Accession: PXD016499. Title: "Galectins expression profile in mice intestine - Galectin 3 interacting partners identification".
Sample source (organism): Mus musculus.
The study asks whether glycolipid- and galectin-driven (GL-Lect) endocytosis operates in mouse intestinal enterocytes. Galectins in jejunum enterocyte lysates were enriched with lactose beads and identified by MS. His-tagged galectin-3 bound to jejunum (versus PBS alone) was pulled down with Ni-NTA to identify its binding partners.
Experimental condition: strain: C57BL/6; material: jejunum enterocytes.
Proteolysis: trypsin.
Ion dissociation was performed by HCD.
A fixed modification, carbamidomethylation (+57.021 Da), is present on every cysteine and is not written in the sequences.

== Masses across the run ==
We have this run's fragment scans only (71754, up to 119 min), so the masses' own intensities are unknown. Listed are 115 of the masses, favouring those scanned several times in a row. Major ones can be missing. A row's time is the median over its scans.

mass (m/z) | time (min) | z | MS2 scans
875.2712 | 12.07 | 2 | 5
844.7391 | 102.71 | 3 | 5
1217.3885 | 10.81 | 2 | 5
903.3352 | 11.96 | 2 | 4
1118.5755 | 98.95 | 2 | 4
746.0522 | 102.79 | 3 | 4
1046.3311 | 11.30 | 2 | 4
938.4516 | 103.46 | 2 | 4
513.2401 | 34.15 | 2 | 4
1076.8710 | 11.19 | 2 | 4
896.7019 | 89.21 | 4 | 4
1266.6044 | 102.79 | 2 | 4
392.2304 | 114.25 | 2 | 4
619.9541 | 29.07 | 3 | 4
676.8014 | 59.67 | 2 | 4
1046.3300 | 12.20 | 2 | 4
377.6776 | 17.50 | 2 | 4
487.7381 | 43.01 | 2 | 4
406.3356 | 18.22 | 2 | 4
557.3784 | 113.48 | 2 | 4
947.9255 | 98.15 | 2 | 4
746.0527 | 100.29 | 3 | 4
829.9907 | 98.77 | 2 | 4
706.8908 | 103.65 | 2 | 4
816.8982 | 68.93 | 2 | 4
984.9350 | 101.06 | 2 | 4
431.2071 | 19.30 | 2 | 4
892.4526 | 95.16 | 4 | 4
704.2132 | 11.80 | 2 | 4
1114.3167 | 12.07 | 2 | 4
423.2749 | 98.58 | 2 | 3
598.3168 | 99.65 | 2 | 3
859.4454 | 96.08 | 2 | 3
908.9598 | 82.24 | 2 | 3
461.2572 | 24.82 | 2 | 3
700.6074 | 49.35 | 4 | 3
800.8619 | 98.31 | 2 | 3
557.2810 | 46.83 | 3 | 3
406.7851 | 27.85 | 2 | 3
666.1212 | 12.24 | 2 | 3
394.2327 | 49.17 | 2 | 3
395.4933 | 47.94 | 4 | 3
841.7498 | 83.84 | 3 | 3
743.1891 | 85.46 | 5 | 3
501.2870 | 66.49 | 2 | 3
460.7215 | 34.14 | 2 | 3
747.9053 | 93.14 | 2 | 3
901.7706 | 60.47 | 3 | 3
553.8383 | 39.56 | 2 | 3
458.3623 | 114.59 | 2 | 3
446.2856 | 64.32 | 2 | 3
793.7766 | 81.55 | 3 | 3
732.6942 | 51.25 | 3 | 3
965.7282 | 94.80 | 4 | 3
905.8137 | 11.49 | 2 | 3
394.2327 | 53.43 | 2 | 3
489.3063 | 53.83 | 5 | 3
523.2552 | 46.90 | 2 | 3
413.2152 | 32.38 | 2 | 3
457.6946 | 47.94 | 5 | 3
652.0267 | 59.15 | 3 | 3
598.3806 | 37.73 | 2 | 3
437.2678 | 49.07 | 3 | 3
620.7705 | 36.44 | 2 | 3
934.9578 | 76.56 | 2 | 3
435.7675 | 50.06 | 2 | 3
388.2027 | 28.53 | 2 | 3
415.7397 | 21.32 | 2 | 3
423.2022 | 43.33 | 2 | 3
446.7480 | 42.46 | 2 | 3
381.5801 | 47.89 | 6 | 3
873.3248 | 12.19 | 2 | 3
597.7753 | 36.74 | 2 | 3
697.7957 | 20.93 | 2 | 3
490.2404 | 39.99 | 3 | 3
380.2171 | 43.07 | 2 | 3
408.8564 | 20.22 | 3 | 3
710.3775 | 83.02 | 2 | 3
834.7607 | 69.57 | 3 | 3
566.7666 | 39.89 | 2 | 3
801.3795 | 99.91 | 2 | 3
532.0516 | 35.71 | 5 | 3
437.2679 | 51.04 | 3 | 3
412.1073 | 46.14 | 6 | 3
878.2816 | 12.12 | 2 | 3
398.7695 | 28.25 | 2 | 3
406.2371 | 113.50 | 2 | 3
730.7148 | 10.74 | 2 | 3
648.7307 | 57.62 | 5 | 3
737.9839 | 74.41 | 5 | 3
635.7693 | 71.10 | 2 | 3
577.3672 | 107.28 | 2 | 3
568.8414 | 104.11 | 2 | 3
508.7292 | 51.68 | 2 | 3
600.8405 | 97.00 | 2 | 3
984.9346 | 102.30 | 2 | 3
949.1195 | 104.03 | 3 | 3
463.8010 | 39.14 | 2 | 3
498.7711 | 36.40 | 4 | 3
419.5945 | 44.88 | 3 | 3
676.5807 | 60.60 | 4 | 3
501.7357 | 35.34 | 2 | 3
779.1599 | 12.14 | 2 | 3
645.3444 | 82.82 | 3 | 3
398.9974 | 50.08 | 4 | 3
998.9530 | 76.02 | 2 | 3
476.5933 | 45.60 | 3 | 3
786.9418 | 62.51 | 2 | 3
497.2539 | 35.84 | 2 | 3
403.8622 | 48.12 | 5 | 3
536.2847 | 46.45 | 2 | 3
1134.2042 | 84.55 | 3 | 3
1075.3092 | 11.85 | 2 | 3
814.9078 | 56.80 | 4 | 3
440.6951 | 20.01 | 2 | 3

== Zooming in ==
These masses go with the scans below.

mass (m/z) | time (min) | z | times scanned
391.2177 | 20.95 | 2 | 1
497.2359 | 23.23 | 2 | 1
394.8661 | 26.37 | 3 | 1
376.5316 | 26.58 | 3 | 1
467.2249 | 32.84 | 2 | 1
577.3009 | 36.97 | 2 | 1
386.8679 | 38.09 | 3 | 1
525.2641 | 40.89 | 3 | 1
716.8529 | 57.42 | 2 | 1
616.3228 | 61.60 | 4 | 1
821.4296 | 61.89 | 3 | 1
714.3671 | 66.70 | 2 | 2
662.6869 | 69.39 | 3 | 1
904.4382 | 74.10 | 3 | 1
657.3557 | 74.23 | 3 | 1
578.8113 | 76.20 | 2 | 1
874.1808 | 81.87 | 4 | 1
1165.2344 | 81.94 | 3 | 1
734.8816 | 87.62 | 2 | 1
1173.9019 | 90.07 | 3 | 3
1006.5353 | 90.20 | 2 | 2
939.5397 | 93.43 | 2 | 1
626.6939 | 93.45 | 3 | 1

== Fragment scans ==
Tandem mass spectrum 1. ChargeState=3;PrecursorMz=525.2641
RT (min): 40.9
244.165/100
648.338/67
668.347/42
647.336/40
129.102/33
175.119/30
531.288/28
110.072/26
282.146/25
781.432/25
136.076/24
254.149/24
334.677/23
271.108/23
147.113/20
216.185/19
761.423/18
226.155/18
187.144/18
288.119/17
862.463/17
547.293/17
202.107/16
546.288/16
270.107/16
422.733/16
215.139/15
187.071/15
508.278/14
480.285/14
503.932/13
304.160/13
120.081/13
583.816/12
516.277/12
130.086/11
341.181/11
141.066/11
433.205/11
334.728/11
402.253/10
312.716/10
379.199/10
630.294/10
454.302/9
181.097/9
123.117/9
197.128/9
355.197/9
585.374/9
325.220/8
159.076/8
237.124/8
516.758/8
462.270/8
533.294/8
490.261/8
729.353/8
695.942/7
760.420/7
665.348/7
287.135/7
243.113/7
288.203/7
First choice: M(+15.99)PYTNAVIHEVQR 0.99
Interpreted peaks: imm. H = 110.07 | imm. Y = 136.08 | y1 = 175.12 | b2-CH4SO = 181.10 | int TNA = 287.14 | y5 2+ = 334.68 | prec-CH4SO 3+ = 503.93 | y4 = 531.29 | y9 2+ = 533.29 | y10 2+ = 583.82 | y11 2+ = 665.35 | y5 = 668.35 | b7-CH4SO = 729.35 | y6 = 781.43

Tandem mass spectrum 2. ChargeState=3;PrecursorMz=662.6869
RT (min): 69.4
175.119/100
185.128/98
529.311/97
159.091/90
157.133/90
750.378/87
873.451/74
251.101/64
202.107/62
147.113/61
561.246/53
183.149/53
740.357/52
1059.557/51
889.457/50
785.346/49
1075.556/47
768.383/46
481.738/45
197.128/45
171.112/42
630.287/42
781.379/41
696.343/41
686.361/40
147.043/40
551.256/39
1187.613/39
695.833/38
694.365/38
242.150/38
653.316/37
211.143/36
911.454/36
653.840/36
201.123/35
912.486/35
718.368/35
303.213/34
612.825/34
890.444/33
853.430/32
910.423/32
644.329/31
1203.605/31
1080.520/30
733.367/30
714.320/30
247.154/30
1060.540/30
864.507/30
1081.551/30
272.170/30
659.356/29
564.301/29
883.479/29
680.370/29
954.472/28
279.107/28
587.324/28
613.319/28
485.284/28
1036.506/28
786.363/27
First choice: LAEWVAIQSVSAW(+15.99)PEKR 0.35; or LAEW(+15.99)VAIQSVSAWPEKR 0.20
Interpreted peaks, assuming the first: a2 = 157.13 | imm. W = 159.09 | y1 = 175.12 | b2 = 185.13 | y2 = 303.21 | y4 = 529.31 | y12 2+ = 694.37 | y7 = 889.46 | y9 = 1075.56 | y10 = 1203.61

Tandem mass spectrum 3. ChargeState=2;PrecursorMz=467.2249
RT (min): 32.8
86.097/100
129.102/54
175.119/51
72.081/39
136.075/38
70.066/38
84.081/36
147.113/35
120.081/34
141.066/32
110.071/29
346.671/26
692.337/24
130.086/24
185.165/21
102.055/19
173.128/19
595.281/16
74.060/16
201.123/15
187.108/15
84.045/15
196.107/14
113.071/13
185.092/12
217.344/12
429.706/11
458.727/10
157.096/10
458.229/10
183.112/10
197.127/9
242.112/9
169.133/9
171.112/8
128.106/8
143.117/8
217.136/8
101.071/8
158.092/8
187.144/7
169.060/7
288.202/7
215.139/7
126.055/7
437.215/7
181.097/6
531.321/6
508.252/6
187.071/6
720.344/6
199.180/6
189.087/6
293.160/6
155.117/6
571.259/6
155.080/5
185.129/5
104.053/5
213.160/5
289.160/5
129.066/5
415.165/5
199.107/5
First choice: (+26.02)-GGTPSAFDR 0.80
Interpreted peaks: imm. P = 70.07 | imm. T = 74.06 | b1 = 84.05 | a2 = 113.07 | imm. F = 120.08 | b2 = 141.07 | y1-NH3 = 158.09 | y1 = 175.12 | b3 = 242.11 | y6 2+ = 346.67 | y3 = 437.22 | y4 = 508.25 | y5 = 595.28 | y6 = 692.34

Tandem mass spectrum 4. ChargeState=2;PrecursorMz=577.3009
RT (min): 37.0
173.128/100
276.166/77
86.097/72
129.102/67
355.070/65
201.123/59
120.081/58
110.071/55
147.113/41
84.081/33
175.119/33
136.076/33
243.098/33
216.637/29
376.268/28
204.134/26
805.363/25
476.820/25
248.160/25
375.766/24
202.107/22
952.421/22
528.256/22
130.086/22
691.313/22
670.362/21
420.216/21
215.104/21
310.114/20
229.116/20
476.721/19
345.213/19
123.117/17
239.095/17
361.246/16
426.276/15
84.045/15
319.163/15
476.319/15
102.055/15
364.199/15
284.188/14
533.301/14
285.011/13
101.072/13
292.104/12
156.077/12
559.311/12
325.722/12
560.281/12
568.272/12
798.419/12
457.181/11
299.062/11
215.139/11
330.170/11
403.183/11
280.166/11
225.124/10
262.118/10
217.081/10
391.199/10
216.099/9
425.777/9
First choice: (+26.02)-SELQHLASSR 0.45
Interpreted peaks: imm. E-H2O = 84.05 | imm. L/I = 86.10 | imm. Q = 101.07 | imm. E = 102.06 | imm. H = 110.07 | y1 = 175.12 | a2 = 215.10 | b2 = 243.10 | y7-NH3 2+ = 391.20 | y4 = 420.22 | y5 = 533.30 | y6 = 670.36 | y7 = 798.42

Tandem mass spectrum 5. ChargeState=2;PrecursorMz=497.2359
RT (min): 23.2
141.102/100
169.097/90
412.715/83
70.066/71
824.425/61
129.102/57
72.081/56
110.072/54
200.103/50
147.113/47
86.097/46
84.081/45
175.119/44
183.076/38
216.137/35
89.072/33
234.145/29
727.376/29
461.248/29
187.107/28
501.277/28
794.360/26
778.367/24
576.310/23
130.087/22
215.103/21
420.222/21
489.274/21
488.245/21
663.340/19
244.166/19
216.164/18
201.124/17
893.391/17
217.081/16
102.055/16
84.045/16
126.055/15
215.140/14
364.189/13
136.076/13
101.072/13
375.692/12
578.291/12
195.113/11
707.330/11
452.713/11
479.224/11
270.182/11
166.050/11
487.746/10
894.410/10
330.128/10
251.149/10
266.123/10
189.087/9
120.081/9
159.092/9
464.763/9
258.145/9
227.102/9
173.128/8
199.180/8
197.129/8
First choice: AQSESAWSK 0.99
Interpreted peaks: imm. E-H2O = 84.05 | imm. K-NH3 = 84.08 | imm. Q = 101.07 | imm. E = 102.06 | y1-H2O = 129.10 | y1-NH3 = 130.09 | y1 = 147.11 | imm. W = 159.09 | b2-NH3 = 183.08 | b2 = 200.10 | y2-H2O = 216.14 | y2 = 234.15 | y3 = 420.22 | y8-H2O 2+ = 452.71 | y5 = 578.29 | y6 = 707.33 | y7 = 794.36

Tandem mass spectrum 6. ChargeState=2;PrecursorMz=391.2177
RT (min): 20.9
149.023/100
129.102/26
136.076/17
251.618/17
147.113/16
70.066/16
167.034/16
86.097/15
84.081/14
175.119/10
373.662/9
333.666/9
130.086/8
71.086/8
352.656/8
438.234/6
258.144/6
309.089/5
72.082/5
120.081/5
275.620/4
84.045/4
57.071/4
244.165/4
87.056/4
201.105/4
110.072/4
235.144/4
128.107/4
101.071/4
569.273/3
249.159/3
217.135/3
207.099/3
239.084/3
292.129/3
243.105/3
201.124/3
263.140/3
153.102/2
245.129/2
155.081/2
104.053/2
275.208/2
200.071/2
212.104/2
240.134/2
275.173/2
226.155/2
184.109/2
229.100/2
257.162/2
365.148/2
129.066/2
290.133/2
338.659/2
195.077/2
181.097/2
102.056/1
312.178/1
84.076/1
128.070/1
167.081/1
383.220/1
First choice: unassigned

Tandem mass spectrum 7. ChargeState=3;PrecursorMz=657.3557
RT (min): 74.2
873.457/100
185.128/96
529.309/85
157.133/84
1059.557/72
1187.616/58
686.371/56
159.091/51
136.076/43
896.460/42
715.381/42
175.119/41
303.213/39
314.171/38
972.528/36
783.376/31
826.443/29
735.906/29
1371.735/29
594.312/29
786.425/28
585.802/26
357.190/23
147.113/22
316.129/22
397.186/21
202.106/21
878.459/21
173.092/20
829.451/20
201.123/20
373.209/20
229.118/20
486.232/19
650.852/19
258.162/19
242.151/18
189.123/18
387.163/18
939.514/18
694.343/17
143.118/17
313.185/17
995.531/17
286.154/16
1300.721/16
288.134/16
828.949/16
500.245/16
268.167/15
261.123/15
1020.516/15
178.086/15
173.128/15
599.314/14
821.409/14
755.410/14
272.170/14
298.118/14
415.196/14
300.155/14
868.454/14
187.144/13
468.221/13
First choice: LAEWVAIQSVSAWPEKR 0.99
Interpreted peaks: a2 = 157.13 | imm. W = 159.09 | y1 = 175.12 | b2 = 185.13 | int IQ = 242.15 | int WV-CO = 258.16 | int WV = 286.15 | int EW-CO = 288.13 | int EW-H2O = 298.12 | y2 = 303.21 | int AIQ = 313.19 | b3 = 314.17 | int EW = 316.13 | int WVA = 357.19 | int AEW = 387.16 | int EWV-H2O = 397.19 | int EWV = 415.20 | int AEWV = 486.23 | b4 = 500.25 | y4 = 529.31 | y10-NH3 2+ = 585.80 | y10 2+ = 594.31 | b5 = 599.31 | y11 2+ = 650.85 | y12 2+ = 686.37 | y5 = 715.38 | y13 2+ = 735.91 | y6 = 786.43 | y14 2+ = 828.95 | y14 2+ 13C = 829.45 | y7 = 873.46 | y8 = 972.53 | y9 = 1059.56 | y10 = 1187.62 | y12 = 1371.74

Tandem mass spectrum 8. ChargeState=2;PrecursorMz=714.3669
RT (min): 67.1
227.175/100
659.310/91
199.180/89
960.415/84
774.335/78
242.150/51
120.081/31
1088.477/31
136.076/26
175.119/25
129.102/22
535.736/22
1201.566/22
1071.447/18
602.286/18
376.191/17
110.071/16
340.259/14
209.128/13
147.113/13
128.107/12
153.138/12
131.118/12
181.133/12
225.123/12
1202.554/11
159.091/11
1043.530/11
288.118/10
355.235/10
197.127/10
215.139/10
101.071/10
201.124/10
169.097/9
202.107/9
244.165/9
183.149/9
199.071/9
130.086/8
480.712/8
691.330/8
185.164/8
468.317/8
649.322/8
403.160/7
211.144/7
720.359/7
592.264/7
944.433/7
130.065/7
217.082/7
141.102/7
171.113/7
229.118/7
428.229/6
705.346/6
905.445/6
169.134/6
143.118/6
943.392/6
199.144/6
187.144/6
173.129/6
First choice: LIIQWN(+0.98)GPESNR 0.99
Interpreted peaks: imm. Q = 101.07 | imm. W = 159.09 | y1 = 175.12 | int ES-H2O = 199.07 | a2 = 199.18 | int ES = 217.08 | b2 = 227.18 | int IQ = 242.15 | b3 = 340.26 | int IIQ = 355.24 | y3 = 376.19 | int IQW = 428.23 | b4 = 468.32 | y8 2+ = 480.71 | y9-H2O 2+ = 535.74 | y5 = 602.29 | y6 = 659.31 | y7 = 774.34 | y8-NH3 = 943.39 | y8 = 960.42 | y9-NH3 = 1071.45 | y9 = 1088.48 | y10 = 1201.57

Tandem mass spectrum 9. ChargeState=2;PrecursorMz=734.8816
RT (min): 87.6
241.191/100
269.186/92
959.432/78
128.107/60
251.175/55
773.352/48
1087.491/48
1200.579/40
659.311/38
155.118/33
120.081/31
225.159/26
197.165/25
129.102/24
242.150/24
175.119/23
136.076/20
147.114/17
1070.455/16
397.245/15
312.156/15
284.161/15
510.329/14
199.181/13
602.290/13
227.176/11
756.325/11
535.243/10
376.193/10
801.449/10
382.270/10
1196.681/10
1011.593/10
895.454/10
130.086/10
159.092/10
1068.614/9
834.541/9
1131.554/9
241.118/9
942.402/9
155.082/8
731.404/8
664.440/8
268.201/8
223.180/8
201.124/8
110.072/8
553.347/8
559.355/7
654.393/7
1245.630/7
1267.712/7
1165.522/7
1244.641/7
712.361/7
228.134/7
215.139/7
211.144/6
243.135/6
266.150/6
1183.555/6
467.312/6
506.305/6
Against scan 8, this peptide measures about 41.03 Da heavier. The peaks in common include that scan's y1, y3, y5 and y6.
First choice: (+42.01)-LIIQWNGPESNR 0.75
Interpreted peaks: a1 = 128.11 | int GP = 155.08 | imm. W = 159.09 | y1 = 175.12 | int II-CO = 199.18 | int II = 227.18 | a2 = 241.19 | int IQ = 242.15 | b2-H2O = 251.18 | b2 = 269.19 | y3 = 376.19 | b3 = 382.27 | b4 = 510.33 | y9-H2O 2+ = 535.24 | y5 = 602.29 | y6 = 659.31 | y7-NH3 = 756.33 | y7 = 773.35 | y8-NH3 = 942.40 | y8 = 959.43 | y9-NH3 = 1070.46 | y9 = 1087.49 | y10-NH3 = 1183.56 | y10 = 1200.58

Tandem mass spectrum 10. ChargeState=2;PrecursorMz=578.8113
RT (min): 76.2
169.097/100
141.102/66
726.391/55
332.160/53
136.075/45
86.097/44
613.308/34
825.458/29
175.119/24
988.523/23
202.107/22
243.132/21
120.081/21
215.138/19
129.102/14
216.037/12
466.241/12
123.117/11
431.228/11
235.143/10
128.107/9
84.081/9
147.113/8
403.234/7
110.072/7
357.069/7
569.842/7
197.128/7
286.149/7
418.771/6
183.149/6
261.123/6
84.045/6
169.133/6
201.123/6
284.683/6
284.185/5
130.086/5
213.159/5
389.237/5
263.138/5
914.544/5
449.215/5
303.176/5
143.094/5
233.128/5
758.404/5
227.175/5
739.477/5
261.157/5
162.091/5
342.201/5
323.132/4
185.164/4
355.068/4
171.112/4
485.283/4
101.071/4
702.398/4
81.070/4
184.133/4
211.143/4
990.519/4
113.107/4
First choice: (+26.02)-AAYVLFYQR 0.85
Interpreted peaks: imm. Q-NH3 = 84.05 | imm. L/I = 86.10 | imm. Q = 101.07 | imm. F = 120.08 | imm. Y = 136.08 | a2 = 141.10 | b2 = 169.10 | y1 = 175.12 | int VL-CO = 185.16 | int VL = 213.16 | int YV-CO = 235.14 | int LF = 261.16 | int YV = 263.14 | y2-NH3 = 286.15 | y2 = 303.18 | b3 = 332.16 | a4 = 403.23 | b4 = 431.23 | y3-NH3 = 449.22 | y3 = 466.24 | y4 = 613.31 | y5 = 726.39 | y6 = 825.46 | y7 = 988.52

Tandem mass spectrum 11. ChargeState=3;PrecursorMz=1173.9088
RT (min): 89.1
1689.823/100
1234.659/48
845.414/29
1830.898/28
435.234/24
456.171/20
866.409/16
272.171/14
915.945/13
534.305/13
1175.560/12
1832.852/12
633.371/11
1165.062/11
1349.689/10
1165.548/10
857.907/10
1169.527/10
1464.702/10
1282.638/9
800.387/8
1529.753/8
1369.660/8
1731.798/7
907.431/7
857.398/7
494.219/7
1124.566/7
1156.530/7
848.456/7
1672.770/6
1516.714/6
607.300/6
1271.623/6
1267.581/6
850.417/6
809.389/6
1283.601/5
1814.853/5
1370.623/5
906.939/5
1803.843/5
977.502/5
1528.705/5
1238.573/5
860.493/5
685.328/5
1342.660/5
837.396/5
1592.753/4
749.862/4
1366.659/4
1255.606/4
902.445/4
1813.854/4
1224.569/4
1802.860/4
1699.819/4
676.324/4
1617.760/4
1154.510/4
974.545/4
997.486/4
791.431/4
First choice: (+26.02)-LGCHLKDFGDLSFTNVPQDDPYNNLVVYPR 0.85
Interpreted peaks: y2 = 272.17 | y3 = 435.23 | int PQDD = 456.17 | b4 = 494.22 | y4 = 534.31 | b5 = 607.30 | y5 = 633.37 | b12-H2O 2+ = 676.32 | b12 2+ = 685.33 | b13-H2O 2+ = 749.86 | b14-H2O 2+ = 800.39 | b14 2+ = 809.39 | y14 2+ = 845.41 | b7 = 850.42 | b15-H2O 2+ = 857.40 | b15-NH3 2+ = 857.91 | y7 = 860.49 | b15 2+ = 866.41 | b16-H2O 2+ = 906.94 | b16-NH3 2+ = 907.43 | b16 2+ = 915.95 | y8 = 974.55 | b8 = 997.49 | b10 = 1169.53 | y10 = 1234.66 | b11 = 1282.64 | y11 = 1349.69 | b12 = 1369.66 | y12 = 1464.70 | b13 = 1516.71 | y13 = 1592.75 | b14 = 1617.76 | y14-NH3 = 1672.77 | y14 = 1689.82 | b15 = 1731.80 | b16-NH3 = 1813.85 | b16-NH3 13C = 1814.85 | b16 = 1830.90

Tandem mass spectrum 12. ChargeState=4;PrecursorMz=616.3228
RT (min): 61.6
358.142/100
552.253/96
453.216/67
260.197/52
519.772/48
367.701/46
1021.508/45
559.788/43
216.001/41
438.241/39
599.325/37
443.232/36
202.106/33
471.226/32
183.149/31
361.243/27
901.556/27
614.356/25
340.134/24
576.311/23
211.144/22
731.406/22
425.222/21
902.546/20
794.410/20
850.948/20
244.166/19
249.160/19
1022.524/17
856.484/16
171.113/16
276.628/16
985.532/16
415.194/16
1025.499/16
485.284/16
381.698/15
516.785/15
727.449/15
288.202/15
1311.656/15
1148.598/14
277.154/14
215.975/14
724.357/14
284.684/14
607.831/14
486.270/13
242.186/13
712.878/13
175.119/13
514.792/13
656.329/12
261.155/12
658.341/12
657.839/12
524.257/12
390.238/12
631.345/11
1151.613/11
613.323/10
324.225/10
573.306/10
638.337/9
First choice: REEHPLLYLYYEELKQNPK 0.99
Interpreted peaks: y2 = 244.17 | b4 2+ = 276.63 | int PLL = 324.23 | b6 2+ = 381.70 | int LLY = 390.24 | b3 = 415.19 | b7 2+ = 438.24 | y4 = 486.27 | b8 2+ = 519.77 | a4 = 524.26 | b4 = 552.25 | b9 2+ = 576.31 | y5 = 614.36 | y10 2+ = 656.33 | b10 2+ = 657.84 | b10 2+ 13C = 658.34 | y11 2+ = 712.88 | y6 = 727.45 | y12 2+ = 794.41 | y13 2+ = 850.95 | y7 = 856.48 | y8 = 985.53 | b8-NH3 = 1021.51 | y9 = 1148.60 | b9 = 1151.61 | y10 = 1311.66

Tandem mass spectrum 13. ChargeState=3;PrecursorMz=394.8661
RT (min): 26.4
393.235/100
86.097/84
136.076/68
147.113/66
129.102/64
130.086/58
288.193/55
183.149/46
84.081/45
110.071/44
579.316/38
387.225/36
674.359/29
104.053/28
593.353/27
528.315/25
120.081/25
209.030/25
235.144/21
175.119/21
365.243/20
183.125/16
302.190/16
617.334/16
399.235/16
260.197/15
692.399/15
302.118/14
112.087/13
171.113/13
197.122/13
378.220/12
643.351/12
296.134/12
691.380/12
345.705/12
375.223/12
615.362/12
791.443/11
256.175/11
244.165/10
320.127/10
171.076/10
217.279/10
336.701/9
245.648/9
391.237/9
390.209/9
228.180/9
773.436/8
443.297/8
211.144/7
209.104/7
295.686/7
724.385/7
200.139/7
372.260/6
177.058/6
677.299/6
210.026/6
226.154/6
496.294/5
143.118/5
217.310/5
First choice: YSAHMPAHLR 0.90
Interpreted peaks: imm. L/I = 86.10 | imm. M = 104.05 | imm. H = 110.07 | imm. R-NH3 = 112.09 | imm. Y = 136.08 | y1 = 175.12 | int SAH = 296.13 | y4 = 496.29 | y5 = 593.35 | y6 = 724.39
Probable second peptide in the scan: RVHPISTMIK, 3+, precursor 394.57. Ions: y1 = 147.11 | b2 = 256.18 | y2 = 260.20 | y3 = 391.24 | b3 = 393.24 | y5 = 579.32 | y6 = 692.40

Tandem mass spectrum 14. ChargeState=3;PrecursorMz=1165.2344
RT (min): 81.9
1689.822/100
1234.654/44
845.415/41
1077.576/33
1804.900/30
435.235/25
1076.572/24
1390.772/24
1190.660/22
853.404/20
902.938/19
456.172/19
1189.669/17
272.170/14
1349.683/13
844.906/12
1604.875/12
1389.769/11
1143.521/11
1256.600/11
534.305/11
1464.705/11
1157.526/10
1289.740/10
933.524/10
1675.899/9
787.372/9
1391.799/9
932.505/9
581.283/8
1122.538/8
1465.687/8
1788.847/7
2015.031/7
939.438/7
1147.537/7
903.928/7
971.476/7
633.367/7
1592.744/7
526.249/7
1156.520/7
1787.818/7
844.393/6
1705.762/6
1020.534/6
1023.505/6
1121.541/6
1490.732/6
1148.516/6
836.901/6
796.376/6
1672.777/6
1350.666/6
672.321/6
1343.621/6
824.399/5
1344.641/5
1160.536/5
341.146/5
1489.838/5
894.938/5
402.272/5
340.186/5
Against scan 11, this peptide measures about 26.02 Da lighter. The peaks in common include scan 11's y4, y5, y10, y11, y12, y13, y14 and y14 2+. Shifted by that mass: scan 11's b5 to 581.28, b7 to 824.40, b8 to 971.48, b10 to 1143.52, b11 to 1256.60.
First choice: LGCHLKDFGDLSFTNVPQDDPYNNLVVYPR 0.99
Interpreted peaks: y2 = 272.17 | int PQD = 341.15 | y3 = 435.24 | int PQDD = 456.17 | y4 = 534.31 | b5 = 581.28 | y5 = 633.37 | b12 2+ = 672.32 | b14-H2O 2+ = 787.37 | b14 2+ = 796.38 | b7 = 824.40 | y14-NH3 2+ = 836.90 | b15-H2O 2+ = 844.39 | b15-NH3 2+ = 844.91 | y14 2+ = 845.42 | b15 2+ = 853.40 | y15 2+ = 894.94 | b16 2+ = 902.94 | b8 = 971.48 | b10 = 1143.52 | y10 = 1234.65 | b11 = 1256.60 | b12 = 1343.62 | y11 = 1349.68 | y12 = 1464.71 | b13 = 1490.73 | y13 = 1592.74 | y14-NH3 = 1672.78 | y14 = 1689.82 | b16-NH3 = 1787.82 | b16 = 1804.90

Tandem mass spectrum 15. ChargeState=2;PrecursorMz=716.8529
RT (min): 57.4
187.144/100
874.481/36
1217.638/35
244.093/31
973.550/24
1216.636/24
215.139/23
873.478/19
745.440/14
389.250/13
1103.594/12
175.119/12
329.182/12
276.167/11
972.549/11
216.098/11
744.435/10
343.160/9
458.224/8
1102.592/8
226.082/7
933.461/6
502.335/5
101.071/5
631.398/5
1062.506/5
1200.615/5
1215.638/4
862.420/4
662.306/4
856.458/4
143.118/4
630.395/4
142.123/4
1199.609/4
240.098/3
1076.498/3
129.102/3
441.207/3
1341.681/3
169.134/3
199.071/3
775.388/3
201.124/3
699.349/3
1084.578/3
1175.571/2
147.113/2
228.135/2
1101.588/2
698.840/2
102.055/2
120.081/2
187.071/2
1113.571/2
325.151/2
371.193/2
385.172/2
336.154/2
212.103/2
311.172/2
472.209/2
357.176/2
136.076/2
First choice: (+42.01)-QSLEASLAETEGR 0.40
Interpreted peaks: imm. Q = 101.07 | imm. E = 102.06 | y1 = 175.12 | b2-H2O = 240.10 | b3 = 371.19 | y9-H2O 2+ = 458.22 | y6 = 662.31 | y7 = 775.39 | y8 = 862.42 | y9 = 933.46 | y10 = 1062.51 | y11 = 1175.57

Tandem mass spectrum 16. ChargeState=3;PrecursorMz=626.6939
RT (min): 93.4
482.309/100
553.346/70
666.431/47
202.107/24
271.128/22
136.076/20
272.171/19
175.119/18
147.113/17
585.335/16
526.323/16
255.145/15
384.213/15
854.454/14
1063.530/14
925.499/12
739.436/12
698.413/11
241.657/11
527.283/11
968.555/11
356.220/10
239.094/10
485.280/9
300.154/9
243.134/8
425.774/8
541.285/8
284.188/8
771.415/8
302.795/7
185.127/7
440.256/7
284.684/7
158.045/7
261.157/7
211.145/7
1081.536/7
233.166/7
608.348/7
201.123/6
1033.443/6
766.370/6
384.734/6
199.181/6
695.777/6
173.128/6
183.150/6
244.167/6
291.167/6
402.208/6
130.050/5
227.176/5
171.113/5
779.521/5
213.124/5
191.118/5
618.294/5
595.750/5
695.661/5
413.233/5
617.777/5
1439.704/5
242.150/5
First choice: LGEIQVVDASSLLAPLPR 0.99
Interpreted peaks: b2 = 171.11 | int SL-CO = 173.13 | y1 = 175.12 | int PL-CO = 183.15 | int LA = 185.13 | int LL-CO = 199.18 | int SL = 201.12 | int PL = 211.15 | int LL = 227.18 | y4 2+ = 241.66 | int IQ = 242.15 | int EI = 243.13 | y2-NH3 = 255.15 | y2 = 272.17 | b3 = 300.15 | y4 = 482.31 | y5 = 553.35 | y6 = 666.43 | b7 = 739.44 | y7 = 779.52 | b8 = 854.45 | b9 = 925.50

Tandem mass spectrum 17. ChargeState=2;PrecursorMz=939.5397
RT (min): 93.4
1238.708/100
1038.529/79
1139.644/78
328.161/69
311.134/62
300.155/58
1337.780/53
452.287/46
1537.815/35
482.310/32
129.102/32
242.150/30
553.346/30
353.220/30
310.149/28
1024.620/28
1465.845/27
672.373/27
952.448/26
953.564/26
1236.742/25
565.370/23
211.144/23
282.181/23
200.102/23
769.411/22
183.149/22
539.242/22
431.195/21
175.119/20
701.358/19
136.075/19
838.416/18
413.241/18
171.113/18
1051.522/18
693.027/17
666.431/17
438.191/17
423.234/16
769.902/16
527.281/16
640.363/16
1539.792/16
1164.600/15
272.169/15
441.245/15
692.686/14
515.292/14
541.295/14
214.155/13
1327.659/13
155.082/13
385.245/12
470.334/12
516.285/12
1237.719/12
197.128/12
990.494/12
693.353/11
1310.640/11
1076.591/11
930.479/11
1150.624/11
The same neutral mass as scan 16, in a different charge state and at about the same time. Recurring here: that scan's b2, b3, y1, y2, y4, y5 and y6.
First choice: LGEIQVVDASSLLAPLPR 0.99
Interpreted peaks: b2 = 171.11 | y1 = 175.12 | y2 = 272.17 | int LAP = 282.18 | b3 = 300.16 | a4 = 385.25 | b4 = 413.24 | y4 = 482.31 | b5 = 541.30 | y5 = 553.35 | b6 = 640.36 | y6 = 666.43 | y9 = 953.56 | y10 = 1024.62 | y11 = 1139.64 | y12 = 1238.71 | y13 = 1337.78 | y14 = 1465.85

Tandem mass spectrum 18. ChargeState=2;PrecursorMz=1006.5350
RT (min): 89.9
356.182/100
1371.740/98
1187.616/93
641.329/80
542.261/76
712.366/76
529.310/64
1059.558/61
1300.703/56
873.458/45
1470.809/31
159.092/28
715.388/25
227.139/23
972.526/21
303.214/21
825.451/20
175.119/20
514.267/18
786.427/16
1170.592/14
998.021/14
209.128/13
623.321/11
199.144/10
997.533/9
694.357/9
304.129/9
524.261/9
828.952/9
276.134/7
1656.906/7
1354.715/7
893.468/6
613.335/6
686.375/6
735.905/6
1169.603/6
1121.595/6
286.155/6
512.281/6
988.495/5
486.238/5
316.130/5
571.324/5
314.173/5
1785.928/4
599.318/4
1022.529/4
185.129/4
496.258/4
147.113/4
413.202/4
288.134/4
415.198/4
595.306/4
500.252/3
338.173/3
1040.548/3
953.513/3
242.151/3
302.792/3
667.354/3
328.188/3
Compared with scan 7, the neutral mass is about 42.01 Da heavier. Shared peaks include that scan's y7, y8, y9, y10, y12, y12 2+, y13 2+ and y14 2+. Moved by the same mass: that scan's b2 to 227.14, b3 to 356.18, b4 to 542.26, b5 to 641.33.
First choice: (+42.01)-LAEWVAIQSVSAWPEKR 0.80
Interpreted peaks: imm. W = 159.09 | y1 = 175.12 | int AI = 185.13 | a2 = 199.14 | b2-H2O = 209.13 | b2 = 227.14 | int IQ = 242.15 | int WV = 286.16 | int EW-CO = 288.13 | y2 = 303.21 | int EW = 316.13 | a3 = 328.19 | b3-H2O = 338.17 | b3 = 356.18 | int EWV = 415.20 | int AEWV = 486.24 | y4-NH3 = 512.28 | a4 = 514.27 | y4 = 529.31 | b4 = 542.26 | a5 = 613.34 | b5-H2O = 623.32 | b5 = 641.33 | y12 2+ = 686.38 | b6-H2O = 694.36 | b6 = 712.37 | y5 = 715.39 | y13 2+ = 735.91 | y6 = 786.43 | b7 = 825.45 | y14 2+ = 828.95 | y7 = 873.46 | y15 2+ = 893.47 | b8 = 953.51 | y8 = 972.53 | prec-H2O 2+ = 997.53 | prec-NH3 2+ = 998.02 | b9-H2O = 1022.53 | b9 = 1040.55 | y9 = 1059.56 | b10-H2O = 1121.60 | y10-H2O = 1169.60 | y10-NH3 = 1170.59 | y10 = 1187.62 | y11 = 1300.70 | y12-NH3 = 1354.72 | y12 = 1371.74 | y13 = 1470.81 | y15 = 1785.93

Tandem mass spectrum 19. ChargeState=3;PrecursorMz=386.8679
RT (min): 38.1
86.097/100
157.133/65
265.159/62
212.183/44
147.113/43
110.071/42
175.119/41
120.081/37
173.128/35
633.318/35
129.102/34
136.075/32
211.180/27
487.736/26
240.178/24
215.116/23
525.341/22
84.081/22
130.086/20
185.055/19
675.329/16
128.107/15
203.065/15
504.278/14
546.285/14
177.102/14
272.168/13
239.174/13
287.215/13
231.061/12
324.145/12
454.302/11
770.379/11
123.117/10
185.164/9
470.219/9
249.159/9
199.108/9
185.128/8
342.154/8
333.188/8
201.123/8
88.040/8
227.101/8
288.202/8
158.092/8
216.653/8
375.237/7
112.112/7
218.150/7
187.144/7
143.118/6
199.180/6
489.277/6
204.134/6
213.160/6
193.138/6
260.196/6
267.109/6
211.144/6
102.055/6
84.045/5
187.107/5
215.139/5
First choice: AIGFHEESLR 0.99
Interpreted peaks: imm. E-H2O = 84.05 | imm. L/I = 86.10 | imm. E = 102.06 | imm. H = 110.07 | imm. F = 120.08 | a2 = 157.13 | y1-NH3 = 158.09 | y1 = 175.12 | b2 = 185.13 | y2 = 288.20 | int GFH = 342.15 | y3 = 375.24 | y8 2+ = 487.74 | y4 = 504.28 | y5 = 633.32 | y6 = 770.38

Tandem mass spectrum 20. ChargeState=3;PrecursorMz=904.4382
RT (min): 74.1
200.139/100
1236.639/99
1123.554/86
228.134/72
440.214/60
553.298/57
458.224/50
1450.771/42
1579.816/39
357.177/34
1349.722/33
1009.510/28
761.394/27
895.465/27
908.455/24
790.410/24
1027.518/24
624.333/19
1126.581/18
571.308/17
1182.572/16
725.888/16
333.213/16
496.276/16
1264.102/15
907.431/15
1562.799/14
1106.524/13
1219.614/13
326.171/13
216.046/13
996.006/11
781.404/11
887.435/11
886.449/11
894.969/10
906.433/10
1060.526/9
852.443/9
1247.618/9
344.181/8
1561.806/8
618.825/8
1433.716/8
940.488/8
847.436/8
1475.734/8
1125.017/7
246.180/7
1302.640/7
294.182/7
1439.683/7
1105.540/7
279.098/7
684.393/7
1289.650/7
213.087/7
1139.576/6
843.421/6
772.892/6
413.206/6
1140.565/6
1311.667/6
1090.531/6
First choice: ALYDEESTIIHHYAFSENPTVFK 0.90
Interpreted peaks: y2 = 294.18 | y17 2+ = 996.01 | y18 2+ = 1060.53 | y10 = 1139.58 | y20 2+ = 1182.57 | y21 2+ = 1264.10 | y11 = 1302.64

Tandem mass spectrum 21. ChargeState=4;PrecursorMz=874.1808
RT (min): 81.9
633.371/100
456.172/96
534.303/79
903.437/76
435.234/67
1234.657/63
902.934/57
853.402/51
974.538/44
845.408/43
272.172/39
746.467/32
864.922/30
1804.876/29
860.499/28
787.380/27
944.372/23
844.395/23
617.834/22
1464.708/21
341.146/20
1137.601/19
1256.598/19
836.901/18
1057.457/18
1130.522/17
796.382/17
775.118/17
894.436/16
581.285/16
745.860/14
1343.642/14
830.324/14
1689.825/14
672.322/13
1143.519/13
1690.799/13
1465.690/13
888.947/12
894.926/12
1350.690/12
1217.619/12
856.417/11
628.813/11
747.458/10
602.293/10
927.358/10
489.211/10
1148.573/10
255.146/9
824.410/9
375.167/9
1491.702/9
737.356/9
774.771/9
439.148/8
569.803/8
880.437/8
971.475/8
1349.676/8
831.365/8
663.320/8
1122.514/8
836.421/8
The same neutral mass as scan 14, in a different charge state and at about the same time. The peaks in common include scan 14's y3, y4, y5, y10, y11, y12, y14 and y14 2+.
First choice: LGCHLKDFGDLSFTNVPQDDPYNNLVVYPR 0.99
Interpreted peaks: y2-NH3 = 255.15 | y2 = 272.17 | int PQD = 341.15 | int PYN = 375.17 | y3 = 435.23 | int PQDD = 456.17 | int PYNN = 489.21 | y4 = 534.30 | b5 = 581.29 | b16 3+ = 602.29 | y10 2+ = 617.83 | b11 2+ = 628.81 | y5 = 633.37 | b12-H2O 2+ = 663.32 | b12 2+ = 672.32 | b13 2+ = 745.86 | b14-H2O 2+ = 787.38 | b14 2+ = 796.38 | b7 = 824.41 | y14-NH3 2+ = 836.90 | b15-H2O 2+ = 844.40 | y14 2+ = 845.41 | b15 2+ = 853.40 | y7 = 860.50 | b16 2+ = 902.93 | b16 2+ 13C = 903.44 | b8 = 971.48 | y8 = 974.54 | b20 2+ = 1130.52 | y9 = 1137.60 | b10 = 1143.52 | y10-NH3 = 1217.62 | y10 = 1234.66 | b11 = 1256.60 | b12 = 1343.64 | y11 = 1349.68 | y11 13C = 1350.69 | y12 = 1464.71 | y14 = 1689.83 | y29 2+ = 1690.80 | b16 = 1804.88

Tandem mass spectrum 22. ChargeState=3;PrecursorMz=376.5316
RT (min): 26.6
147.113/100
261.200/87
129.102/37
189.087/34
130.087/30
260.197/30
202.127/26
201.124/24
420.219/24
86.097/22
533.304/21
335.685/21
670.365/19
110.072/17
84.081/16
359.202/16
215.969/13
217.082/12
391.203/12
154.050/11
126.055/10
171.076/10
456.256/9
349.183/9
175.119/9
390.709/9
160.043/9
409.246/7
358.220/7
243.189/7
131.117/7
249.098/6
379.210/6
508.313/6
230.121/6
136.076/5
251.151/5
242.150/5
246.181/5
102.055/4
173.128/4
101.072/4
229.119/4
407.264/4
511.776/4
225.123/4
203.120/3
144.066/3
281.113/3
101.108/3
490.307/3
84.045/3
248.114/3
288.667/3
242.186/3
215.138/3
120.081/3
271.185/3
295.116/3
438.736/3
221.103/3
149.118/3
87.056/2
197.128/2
First choice: SELQHLASSR 0.99
Interpreted peaks: imm. E-H2O = 84.05 | imm. L/I = 86.10 | imm. Q = 101.07 | imm. E = 102.06 | imm. H = 110.07 | y1 = 175.12 | a2 = 189.09 | b2 = 217.08 | y6 2+ = 335.69 | y3 = 349.18 | int LQH = 379.21 | y7-H2O 2+ = 390.71 | y7-NH3 2+ = 391.20 | y4 = 420.22 | y8 2+ = 456.26 | y9-H2O 2+ = 511.78 | y5 = 533.30 | y6 = 670.37

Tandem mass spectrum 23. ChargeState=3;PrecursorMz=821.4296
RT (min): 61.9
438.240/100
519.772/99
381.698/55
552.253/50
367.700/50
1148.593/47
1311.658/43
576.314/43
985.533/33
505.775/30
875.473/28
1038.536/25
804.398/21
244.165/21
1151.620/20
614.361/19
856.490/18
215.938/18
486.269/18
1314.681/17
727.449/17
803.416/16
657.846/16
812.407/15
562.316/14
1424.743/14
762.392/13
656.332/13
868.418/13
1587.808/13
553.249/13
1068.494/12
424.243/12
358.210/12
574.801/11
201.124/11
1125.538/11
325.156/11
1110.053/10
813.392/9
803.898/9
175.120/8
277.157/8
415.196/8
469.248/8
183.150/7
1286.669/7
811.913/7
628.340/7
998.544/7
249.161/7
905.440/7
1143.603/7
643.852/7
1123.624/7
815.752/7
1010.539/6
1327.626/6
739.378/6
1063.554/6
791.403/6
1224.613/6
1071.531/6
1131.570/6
Same neutral mass as scan 12, in a different charge state and at about the same time. Shared peaks include that scan's y4, y5, y6, y7, y8, y9, y10 and y10 2+.
First choice: REEHPLLYLYYEELKQNPK 0.99
Interpreted peaks: y2 = 244.17 | int LY-CO = 249.16 | int LY = 277.16 | b5 2+ = 325.16 | y3 = 358.21 | b6 2+ = 381.70 | b3 = 415.20 | b7 2+ = 438.24 | y4 = 486.27 | b8 2+ = 519.77 | b4 = 552.25 | y9 2+ = 574.80 | b9 2+ = 576.31 | y5 = 614.36 | y10 2+ = 656.33 | b10 2+ = 657.85 | y6 = 727.45 | b11 2+ = 739.38 | b6 = 762.39 | b12 2+ = 803.90 | prec-NH3 3+ = 815.75 | y7 = 856.49 | b13 2+ = 868.42 | b7 = 875.47 | y8 = 985.53 | a8 = 1010.54 | b8 = 1038.54 | b17 2+ = 1110.05 | a9 = 1123.62 | y9-NH3 = 1131.57 | y9 = 1148.59 | b9 = 1151.62 | y10 = 1311.66 | b10 = 1314.68 | y11 = 1424.74 | y12 = 1587.81

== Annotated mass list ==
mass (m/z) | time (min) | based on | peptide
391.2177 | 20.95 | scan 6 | no label
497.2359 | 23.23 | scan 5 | AQSESAWSK
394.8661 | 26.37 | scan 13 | YSAHMPAHLR
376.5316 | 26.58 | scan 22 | SELQHLASSR
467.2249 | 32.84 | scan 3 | (+26.02)-GGTPSAFDR (uncertain)
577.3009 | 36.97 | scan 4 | (+26.02)-SELQHLASSR (only a guess)
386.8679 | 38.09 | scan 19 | AIGFHEESLR
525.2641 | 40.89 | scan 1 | M(+15.99)PYTNAVIHEVQR
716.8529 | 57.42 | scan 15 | (+42.01)-QSLEASLAETEGR (only a guess)
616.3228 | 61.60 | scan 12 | REEHPLLYLYYEELKQNPK
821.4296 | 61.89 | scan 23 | REEHPLLYLYYEELKQNPK
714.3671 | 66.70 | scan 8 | LIIQWN(+0.98)GPESNR
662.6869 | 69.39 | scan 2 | LAEWVAIQSVSAW(+15.99)PEKR (only a guess)
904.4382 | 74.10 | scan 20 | ALYDEESTIIHHYAFSENPTVFK
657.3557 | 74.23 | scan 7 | LAEWVAIQSVSAWPEKR
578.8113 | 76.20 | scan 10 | (+26.02)-AAYVLFYQR
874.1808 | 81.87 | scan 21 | LGCHLKDFGDLSFTNVPQDDPYNNLVVYPR
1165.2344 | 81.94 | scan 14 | LGCHLKDFGDLSFTNVPQDDPYNNLVVYPR
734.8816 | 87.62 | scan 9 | (+42.01)-LIIQWNGPESNR (uncertain)
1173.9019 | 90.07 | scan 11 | (+26.02)-LGCHLKDFGDLSFTNVPQDDPYNNLVVYPR
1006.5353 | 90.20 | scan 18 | (+42.01)-LAEWVAIQSVSAWPEKR (uncertain)
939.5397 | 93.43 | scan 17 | LGEIQVVDASSLLAPLPR
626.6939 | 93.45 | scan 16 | LGEIQVVDASSLLAPLPR